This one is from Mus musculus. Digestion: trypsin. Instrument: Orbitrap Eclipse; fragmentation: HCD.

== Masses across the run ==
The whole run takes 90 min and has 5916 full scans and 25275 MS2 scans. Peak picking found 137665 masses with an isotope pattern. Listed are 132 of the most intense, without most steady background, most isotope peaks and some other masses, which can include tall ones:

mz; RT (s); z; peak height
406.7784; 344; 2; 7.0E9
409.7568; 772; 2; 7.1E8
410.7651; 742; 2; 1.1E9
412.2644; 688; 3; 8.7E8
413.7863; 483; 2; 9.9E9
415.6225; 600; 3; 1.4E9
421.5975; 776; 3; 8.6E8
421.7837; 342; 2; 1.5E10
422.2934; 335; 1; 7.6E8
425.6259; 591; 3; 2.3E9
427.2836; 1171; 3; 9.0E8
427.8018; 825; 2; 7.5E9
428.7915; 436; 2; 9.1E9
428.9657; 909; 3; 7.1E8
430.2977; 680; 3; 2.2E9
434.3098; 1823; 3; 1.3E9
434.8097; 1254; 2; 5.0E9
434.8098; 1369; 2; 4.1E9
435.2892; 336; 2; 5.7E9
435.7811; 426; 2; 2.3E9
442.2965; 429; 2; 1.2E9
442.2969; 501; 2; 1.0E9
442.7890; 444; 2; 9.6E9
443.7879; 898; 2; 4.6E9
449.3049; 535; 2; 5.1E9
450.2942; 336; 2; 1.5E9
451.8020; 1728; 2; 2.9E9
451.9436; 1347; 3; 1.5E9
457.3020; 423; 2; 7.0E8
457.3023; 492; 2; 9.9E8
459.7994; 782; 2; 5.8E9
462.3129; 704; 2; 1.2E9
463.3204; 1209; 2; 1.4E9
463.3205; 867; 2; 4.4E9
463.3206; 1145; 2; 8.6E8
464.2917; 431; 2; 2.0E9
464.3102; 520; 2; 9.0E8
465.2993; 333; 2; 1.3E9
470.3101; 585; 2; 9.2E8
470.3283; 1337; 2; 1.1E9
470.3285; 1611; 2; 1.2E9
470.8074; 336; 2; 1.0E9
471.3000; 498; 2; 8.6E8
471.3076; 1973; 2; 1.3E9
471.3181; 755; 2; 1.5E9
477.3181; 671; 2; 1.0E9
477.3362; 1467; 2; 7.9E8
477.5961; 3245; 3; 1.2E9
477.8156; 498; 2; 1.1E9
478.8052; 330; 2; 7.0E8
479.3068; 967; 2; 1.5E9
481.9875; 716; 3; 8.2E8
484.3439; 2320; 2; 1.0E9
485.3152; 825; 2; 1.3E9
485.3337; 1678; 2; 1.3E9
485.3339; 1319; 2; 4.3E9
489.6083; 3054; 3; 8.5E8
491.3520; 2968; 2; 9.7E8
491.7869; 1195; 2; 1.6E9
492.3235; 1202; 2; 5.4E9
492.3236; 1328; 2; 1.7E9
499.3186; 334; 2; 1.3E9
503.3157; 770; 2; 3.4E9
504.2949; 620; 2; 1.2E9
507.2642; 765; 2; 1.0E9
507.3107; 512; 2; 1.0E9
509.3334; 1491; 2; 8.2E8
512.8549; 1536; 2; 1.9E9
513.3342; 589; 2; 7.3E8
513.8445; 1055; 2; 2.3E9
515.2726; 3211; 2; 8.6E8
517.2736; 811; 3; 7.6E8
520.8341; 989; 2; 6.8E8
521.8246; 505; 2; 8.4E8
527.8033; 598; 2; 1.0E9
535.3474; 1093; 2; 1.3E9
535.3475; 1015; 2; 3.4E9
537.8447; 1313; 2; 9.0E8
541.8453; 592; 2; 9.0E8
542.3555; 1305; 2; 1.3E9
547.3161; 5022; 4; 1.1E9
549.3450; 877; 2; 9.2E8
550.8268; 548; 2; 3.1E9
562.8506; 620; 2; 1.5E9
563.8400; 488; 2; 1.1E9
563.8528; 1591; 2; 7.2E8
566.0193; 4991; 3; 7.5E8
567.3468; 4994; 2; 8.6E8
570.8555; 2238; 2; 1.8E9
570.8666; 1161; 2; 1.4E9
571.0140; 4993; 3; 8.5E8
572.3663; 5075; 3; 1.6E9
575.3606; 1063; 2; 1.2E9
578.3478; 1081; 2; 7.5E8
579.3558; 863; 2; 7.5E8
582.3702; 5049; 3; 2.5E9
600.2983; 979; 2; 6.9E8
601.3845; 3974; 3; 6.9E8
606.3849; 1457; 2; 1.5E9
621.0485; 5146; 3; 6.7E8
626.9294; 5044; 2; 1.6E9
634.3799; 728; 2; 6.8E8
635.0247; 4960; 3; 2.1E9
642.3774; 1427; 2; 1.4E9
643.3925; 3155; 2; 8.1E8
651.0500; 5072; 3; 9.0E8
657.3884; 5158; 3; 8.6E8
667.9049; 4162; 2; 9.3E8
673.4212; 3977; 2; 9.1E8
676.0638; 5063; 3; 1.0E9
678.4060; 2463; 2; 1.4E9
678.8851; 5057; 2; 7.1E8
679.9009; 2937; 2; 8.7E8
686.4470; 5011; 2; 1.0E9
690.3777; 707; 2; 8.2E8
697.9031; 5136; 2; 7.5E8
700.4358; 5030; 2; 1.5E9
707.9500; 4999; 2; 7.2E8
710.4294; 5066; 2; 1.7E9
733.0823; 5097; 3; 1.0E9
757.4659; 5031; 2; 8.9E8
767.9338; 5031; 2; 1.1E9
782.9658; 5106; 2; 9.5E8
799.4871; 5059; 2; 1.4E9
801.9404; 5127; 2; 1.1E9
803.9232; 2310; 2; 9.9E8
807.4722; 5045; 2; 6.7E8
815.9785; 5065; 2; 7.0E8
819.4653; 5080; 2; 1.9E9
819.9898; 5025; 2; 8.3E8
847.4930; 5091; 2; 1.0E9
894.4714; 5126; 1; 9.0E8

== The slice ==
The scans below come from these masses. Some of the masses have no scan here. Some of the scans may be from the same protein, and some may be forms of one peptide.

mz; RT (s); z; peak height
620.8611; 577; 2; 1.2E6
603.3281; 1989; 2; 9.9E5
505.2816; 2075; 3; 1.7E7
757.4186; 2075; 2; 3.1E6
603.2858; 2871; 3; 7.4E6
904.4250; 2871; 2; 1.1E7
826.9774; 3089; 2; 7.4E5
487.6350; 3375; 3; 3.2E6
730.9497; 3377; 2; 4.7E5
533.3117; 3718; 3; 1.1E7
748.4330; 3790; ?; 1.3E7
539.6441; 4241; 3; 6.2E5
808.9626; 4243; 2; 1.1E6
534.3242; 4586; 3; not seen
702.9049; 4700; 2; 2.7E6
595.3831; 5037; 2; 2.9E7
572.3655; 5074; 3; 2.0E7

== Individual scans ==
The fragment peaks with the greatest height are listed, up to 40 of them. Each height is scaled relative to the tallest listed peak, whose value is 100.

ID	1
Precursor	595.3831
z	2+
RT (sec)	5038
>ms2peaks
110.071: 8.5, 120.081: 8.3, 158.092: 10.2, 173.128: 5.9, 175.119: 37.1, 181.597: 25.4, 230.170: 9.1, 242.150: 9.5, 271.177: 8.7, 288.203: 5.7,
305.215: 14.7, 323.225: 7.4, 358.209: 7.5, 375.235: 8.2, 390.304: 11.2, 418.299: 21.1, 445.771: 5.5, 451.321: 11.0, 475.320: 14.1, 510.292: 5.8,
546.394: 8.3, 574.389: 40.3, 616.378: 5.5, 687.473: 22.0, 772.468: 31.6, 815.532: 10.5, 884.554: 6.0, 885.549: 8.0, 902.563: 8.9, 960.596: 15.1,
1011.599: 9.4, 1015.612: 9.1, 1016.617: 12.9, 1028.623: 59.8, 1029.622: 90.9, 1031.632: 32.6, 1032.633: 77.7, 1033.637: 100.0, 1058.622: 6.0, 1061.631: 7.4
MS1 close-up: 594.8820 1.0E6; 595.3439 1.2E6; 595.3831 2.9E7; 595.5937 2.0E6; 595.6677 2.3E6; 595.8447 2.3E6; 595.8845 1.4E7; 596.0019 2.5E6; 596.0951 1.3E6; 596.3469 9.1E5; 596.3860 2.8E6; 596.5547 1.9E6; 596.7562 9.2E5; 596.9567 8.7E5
Interpretation: (+304.21)-IGVLQSLR
Certainty: confident
Ions assigned: y1 at 175.12, y2 at 288.20, y3 at 375.24, y5 at 616.38, y7 at 772.47, b1 at 418.30, b2 at 475.32, b3 at 574.39, b4 at 687.47, b5 at 815.53, b6 at 902.56, y1-NH3 at 158.09, y2-NH3 at 271.18, y3-NH3 at 358.21, b6-H2O at 884.55, a1 at 390.30, a3 at 546.39, intact tag at 305.22

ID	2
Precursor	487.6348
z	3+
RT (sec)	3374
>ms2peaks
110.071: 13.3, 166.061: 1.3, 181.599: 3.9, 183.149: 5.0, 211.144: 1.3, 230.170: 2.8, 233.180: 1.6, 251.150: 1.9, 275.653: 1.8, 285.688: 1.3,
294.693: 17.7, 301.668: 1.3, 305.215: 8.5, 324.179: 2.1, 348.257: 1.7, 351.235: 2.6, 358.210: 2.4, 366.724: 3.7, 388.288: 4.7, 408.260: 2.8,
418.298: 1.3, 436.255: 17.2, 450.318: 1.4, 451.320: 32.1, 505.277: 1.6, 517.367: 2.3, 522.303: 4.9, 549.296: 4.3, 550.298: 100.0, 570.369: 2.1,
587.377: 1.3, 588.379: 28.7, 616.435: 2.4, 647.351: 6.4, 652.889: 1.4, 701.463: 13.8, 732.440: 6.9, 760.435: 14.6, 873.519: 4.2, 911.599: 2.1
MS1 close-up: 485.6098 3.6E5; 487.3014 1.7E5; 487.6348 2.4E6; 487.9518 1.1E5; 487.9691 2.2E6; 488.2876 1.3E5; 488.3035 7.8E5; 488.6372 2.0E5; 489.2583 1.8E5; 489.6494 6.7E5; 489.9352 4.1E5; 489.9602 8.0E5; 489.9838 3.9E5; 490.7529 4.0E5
Interpretation: (+304.21)-MNPIIHK(+304.21)
Certainty: confident
Ions assigned: y1 at 451.32, y2 at 588.38, y2++ at 294.69, y3 at 701.46, y3++ at 351.24, y5 at 911.60, b1 at 436.26, b2 at 550.30, b3 at 647.35, b4 at 760.44, b5 at 873.52, y2-H2O at 570.37, a1 at 408.26, a2 at 522.30, a4 at 732.44, PI-CO internal at 183.15, PI internal at 211.14, IH internal at 251.15, imm H at 110.07, intact tag at 305.22

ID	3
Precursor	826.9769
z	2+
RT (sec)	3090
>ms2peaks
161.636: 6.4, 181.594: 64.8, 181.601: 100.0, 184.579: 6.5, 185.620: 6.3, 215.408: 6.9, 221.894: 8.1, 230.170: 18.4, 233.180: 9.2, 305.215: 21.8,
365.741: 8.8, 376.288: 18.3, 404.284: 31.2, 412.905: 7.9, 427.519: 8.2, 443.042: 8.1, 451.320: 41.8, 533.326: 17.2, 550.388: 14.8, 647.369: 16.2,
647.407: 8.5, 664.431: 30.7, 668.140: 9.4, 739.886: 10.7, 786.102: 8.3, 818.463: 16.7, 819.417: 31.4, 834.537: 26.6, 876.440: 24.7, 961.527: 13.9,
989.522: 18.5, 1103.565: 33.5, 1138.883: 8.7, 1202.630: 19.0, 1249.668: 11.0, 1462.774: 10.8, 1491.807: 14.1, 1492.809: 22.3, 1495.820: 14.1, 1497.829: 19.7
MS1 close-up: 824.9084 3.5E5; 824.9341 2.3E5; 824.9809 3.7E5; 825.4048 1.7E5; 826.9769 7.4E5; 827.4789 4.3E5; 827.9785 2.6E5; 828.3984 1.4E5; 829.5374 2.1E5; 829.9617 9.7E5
Interpretation: (+304.21)-VENGDGINVK(+304.21)
Certainty: possible
Other candidates: (+304.21)-VENGDGLNVK(+304.21) (possible)
Ions assigned for the first candidate: y1 at 451.32, y2 at 550.39, y3 at 664.43, y5 at 834.54, y9 at 1249.67, b1 at 404.28, b2 at 533.33, b3 at 647.37, b5 at 819.42, b6 at 876.44, b7 at 989.52, b8 at 1103.57, b9 at 1202.63, y3-NH3 at 647.41, a1 at 376.29, a7 at 961.53, parent-NH3++ at 818.46, intact tag at 305.22

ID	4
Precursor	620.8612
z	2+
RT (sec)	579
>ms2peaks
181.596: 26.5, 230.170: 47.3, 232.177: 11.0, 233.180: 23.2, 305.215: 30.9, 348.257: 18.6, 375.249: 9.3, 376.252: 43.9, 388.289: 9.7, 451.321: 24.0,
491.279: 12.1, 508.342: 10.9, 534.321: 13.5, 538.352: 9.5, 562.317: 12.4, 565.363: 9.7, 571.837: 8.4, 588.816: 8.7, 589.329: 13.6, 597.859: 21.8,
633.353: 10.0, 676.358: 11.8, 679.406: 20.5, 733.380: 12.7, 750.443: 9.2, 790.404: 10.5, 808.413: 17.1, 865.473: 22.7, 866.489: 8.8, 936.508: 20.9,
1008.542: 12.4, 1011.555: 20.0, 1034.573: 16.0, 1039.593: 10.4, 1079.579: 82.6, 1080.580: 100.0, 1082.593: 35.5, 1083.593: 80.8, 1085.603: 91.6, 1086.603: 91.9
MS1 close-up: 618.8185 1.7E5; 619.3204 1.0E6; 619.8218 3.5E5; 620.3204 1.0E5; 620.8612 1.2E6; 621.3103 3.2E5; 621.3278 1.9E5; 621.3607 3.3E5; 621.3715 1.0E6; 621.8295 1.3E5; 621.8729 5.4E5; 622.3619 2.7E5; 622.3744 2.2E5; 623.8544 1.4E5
Interpretation: (+304.21)-AS(+27.99)AGGGGK(+304.21)
Certainty: probable
Ions assigned: y1 at 451.32, y2 at 508.34, y3 at 565.36, y5 at 679.41, y6 at 750.44, y7 at 865.47, b1 at 376.25, b2 at 491.28, b3 at 562.32, b5 at 676.36, b6 at 733.38, b7 at 790.40, a1 at 348.26, a3 at 534.32, intact tag at 305.22, y7 isotope at 866.49

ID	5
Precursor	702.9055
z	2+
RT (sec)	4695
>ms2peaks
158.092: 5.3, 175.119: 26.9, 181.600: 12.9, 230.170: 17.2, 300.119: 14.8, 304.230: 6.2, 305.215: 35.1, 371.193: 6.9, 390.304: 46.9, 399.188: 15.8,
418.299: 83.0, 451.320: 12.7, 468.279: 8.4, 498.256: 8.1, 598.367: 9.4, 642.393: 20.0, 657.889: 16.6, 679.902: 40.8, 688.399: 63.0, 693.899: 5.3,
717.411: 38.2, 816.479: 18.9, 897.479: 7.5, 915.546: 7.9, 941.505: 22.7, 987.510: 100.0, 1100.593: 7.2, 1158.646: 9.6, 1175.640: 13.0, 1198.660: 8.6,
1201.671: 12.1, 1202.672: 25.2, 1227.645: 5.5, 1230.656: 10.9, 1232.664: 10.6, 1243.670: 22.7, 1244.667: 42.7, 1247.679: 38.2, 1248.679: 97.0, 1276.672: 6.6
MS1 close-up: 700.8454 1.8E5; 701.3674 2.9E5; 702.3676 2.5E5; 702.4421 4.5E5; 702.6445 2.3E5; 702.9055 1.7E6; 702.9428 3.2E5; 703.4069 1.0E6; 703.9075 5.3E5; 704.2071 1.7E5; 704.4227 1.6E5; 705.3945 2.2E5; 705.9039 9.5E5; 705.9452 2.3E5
Interpretation: (+304.21)-LPSDVVTS(+27.99)VR
Certainty: possible
Other candidates: (+304.21)-LPSDVVT(+27.99)SVR (possible)
Ions assigned for the first candidate: y1 at 175.12, y6 at 688.40, y9 at 987.51, b1 at 418.30, b4 at 717.41, b5 at 816.48, b6 at 915.55, y1-NH3 at 158.09, a1 at 390.30, parent-H2O++ at 693.90, PSD internal at 300.12, PSDV internal at 399.19, PSDVV internal at 498.26, intact tag at 305.22

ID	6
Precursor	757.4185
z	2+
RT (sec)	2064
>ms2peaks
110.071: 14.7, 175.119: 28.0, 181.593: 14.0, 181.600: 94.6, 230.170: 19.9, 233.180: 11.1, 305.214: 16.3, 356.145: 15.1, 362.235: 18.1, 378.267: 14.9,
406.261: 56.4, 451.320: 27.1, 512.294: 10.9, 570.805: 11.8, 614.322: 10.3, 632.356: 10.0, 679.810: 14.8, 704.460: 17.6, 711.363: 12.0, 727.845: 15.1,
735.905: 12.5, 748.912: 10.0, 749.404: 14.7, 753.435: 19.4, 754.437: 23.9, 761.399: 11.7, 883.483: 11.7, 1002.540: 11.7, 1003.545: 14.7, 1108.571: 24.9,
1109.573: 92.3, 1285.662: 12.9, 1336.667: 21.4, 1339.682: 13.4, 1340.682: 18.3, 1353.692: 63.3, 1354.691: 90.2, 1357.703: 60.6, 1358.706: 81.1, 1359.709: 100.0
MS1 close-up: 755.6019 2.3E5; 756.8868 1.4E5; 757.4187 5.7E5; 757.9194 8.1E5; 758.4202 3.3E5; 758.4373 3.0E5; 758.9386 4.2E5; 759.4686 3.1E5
Interpretation: (+304.21)-TPEELQHSLR
Certainty: confident
Ions assigned: y1 at 175.12, y4 at 512.29, y6 at 753.44, y9 at 1108.57, b1 at 406.26, b3 at 632.36, b4 at 761.40, b6 at 1002.54, a1 at 378.27, imm H at 110.07, intact tag at 305.21, b6 isotope at 1003.55

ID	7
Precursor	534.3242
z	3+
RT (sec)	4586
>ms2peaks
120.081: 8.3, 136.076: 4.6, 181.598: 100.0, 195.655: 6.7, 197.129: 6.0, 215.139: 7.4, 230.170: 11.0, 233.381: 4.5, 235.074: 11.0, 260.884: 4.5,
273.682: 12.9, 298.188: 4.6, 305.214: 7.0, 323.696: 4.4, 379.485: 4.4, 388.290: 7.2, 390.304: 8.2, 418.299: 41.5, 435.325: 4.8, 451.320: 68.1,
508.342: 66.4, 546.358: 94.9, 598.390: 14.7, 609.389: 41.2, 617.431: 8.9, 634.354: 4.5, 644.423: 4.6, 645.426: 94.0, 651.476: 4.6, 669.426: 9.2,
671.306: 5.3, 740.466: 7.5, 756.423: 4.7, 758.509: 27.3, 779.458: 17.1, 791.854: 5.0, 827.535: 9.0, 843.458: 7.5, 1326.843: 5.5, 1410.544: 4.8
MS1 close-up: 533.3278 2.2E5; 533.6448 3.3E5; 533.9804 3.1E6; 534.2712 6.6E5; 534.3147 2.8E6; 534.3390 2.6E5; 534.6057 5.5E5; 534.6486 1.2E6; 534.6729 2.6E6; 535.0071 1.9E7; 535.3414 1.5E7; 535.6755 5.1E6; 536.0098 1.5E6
Interpretation: (+304.21)-IQVLSM(+15.99)TGK(+304.21)
Certainty: confident
Ions assigned: y1 at 451.32, y2 at 508.34, y3 at 609.39, y4 at 756.42, y5 at 843.46, b1 at 418.30, b2 at 546.36, b3 at 645.43, b4 at 758.51, y5-CH4SO at 779.46, b5-H2O at 827.54, a1 at 390.30, a3 at 617.43, SM(+15.99) internal at 235.07, intact tag at 305.21

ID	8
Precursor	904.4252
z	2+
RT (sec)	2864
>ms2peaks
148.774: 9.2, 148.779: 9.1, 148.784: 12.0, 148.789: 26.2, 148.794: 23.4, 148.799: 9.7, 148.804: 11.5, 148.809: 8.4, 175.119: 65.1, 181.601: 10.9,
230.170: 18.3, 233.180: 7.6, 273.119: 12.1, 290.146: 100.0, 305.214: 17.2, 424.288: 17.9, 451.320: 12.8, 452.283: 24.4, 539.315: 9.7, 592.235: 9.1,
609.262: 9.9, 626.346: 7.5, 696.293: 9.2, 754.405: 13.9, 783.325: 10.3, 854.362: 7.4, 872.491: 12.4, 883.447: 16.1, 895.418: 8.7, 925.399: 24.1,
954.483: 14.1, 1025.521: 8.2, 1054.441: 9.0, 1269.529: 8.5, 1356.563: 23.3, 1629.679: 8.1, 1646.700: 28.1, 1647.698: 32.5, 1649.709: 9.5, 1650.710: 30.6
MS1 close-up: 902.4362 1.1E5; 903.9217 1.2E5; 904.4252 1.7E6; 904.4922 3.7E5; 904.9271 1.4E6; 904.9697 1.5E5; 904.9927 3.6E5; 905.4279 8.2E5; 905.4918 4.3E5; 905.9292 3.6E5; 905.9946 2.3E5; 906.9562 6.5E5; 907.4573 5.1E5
Interpretation: (+304.21)-FSSQEAASSFGDDR
Certainty: confident
Ions assigned: y1 at 175.12, y2 at 290.15, y5 at 609.26, y6 at 696.29, y7 at 783.33, y8 at 854.36, y9 at 925.40, y10 at 1054.44, y12 at 1269.53, y13 at 1356.56, b1 at 452.28, b2 at 539.32, b3 at 626.35, b4 at 754.41, b5 at 883.45, b6 at 954.48, b7 at 1025.52, y2-NH3 at 273.12, y5-NH3 at 592.24, a1 at 424.29, parent-H2O++ at 895.42, intact tag at 305.21

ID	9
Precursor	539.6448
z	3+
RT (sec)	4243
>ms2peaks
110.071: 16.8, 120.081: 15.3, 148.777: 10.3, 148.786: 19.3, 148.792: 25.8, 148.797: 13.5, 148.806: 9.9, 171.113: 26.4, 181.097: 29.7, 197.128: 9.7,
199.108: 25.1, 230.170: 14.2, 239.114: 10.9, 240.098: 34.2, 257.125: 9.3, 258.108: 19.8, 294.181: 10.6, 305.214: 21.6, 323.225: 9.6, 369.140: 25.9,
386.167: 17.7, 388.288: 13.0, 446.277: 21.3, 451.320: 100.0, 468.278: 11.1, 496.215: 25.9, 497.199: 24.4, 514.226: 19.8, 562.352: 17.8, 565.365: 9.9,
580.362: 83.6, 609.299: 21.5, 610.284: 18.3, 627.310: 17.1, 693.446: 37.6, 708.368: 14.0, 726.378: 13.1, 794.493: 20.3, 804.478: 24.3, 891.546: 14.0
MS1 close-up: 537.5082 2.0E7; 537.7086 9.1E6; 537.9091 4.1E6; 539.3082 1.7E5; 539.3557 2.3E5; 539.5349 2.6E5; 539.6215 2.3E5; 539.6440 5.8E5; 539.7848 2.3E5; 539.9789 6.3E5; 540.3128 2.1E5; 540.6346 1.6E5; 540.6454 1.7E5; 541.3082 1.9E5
Interpretation: QQEQLVPTLEK(+304.21)
Certainty: confident
Ions assigned: y1 at 451.32, y2 at 580.36, y3 at 693.45, y4 at 794.49, y5 at 891.55, y5++ at 446.28, b2 at 257.13, b3 at 386.17, b4 at 514.23, b5 at 627.31, b6 at 726.38, y2-H2O at 562.35, b2-H2O at 239.11, b2-NH3 at 240.10, b3-NH3 at 369.14, b4-H2O at 496.22, b4-NH3 at 497.20, b5-H2O at 609.30, b5-NH3 at 610.28, b6-H2O at 708.37, PT-CO internal at 171.11, PT-H2O internal at 181.10, VP internal at 197.13, PT internal at 199.11, QE internal at 258.11, intact tag at 305.21

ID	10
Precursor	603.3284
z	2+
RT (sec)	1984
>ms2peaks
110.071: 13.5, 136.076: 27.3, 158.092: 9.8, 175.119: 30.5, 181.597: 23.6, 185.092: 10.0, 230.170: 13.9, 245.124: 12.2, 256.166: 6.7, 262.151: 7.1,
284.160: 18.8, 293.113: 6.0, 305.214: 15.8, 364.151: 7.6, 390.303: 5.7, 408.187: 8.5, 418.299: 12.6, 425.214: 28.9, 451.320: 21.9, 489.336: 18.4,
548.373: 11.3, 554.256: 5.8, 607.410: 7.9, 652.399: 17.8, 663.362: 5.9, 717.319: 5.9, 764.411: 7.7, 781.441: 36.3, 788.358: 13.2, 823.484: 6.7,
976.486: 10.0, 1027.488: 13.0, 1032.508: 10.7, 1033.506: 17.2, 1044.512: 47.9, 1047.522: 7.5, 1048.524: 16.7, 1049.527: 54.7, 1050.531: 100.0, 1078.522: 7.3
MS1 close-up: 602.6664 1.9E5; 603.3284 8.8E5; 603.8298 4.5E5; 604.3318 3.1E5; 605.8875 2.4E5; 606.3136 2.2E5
Interpretation: (+304.21)-LAYEYSR
Certainty: confident
Ions assigned: y1 at 175.12, y2 at 262.15, y3 at 425.21, y4 at 554.26, y5 at 717.32, y6 at 788.36, b1 at 418.30, b2 at 489.34, b3 at 652.40, b4 at 781.44, y1-NH3 at 158.09, y2-NH3 at 245.12, y3-NH3 at 408.19, a1 at 390.30, AYE internal at 364.15, imm Y at 136.08, intact tag at 305.21

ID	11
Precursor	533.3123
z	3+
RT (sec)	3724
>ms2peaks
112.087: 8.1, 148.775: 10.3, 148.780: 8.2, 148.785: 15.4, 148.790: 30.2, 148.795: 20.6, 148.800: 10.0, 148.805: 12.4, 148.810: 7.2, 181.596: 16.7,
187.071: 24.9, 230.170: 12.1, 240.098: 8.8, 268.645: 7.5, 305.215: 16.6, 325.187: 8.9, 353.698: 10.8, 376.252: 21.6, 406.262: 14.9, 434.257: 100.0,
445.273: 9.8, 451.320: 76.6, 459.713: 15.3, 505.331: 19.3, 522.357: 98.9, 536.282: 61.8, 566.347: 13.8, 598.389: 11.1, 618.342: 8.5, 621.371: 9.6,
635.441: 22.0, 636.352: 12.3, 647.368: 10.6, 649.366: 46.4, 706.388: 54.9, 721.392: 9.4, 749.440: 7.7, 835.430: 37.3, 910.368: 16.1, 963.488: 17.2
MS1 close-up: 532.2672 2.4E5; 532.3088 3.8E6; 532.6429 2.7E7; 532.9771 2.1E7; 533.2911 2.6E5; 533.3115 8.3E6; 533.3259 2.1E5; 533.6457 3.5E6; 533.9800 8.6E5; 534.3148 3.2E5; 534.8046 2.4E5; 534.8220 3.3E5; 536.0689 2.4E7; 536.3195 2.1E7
Interpretation: (+304.21)-AC(+57.02)LGEQLAK(+304.21)
Certainty: confident
Ions assigned: y1 at 451.32, y2 at 522.36, y3 at 635.44, b1 at 376.25, b2 at 536.28, b3 at 649.37, b4 at 706.39, b5 at 835.43, b6 at 963.49, y2-NH3 at 505.33, a3 at 621.37, GE internal at 187.07, intact tag at 305.22

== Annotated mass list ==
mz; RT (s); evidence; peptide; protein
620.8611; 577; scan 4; (+304.21)-AS(+27.99)AGGGGK(+304.21); Pcca
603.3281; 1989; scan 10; (+304.21)-LAYEYSR; Slc25a15
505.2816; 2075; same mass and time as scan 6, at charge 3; (+304.21)-TPEELQHSLR; Hacl1
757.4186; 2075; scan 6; (+304.21)-TPEELQHSLR; Hacl1
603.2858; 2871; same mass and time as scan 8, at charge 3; (+304.21)-FSSQEAASSFGDDR; Pcca
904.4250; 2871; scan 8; (+304.21)-FSSQEAASSFGDDR; Pcca
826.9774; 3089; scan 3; (+304.21)-VENGDGINVK(+304.21) (I or L uncertain); Cfh
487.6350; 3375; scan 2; (+304.21)-MNPIIHK(+304.21); Tdo2
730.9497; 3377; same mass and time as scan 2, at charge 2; (+304.21)-MNPIIHK(+304.21); Tdo2
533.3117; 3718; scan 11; (+304.21)-AC(+57.02)LGEQLAK(+304.21); Cyp2j5
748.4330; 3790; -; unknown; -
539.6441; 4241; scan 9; QQEQLVPTLEK(+304.21); Fasn
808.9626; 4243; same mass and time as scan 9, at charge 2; QQEQLVPTLEK(+304.21); Fasn
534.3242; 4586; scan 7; (+304.21)-IQVLSM(+15.99)TGK(+304.21); Slc25a15
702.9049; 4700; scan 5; (+304.21)-LPSDVVTS(+27.99)VR (site uncertain); Oat
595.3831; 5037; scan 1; (+304.21)-IGVLQSLR; Tdo2
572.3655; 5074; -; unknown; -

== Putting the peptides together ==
- Scans 1 and 2: 2 peptides of Tryptophan 2,3-dioxygenase (Tdo2, P48776). These scans cover residues 165-172 and 381-387 of its 406 residues.
- Scans 4 and 8: 2 peptides of Propionyl-CoA carboxylase alpha chain, mitochondrial (Pcca, Q91ZA3). These scans cover residues 216-223 and 240-253 of its 724 residues.
- Scans 7 and 10: 2 peptides of Mitochondrial ornithine transporter 1 (Slc25a15, Q9WVD5). These scans cover residues 237-245 and 285-291 of its 301 residues.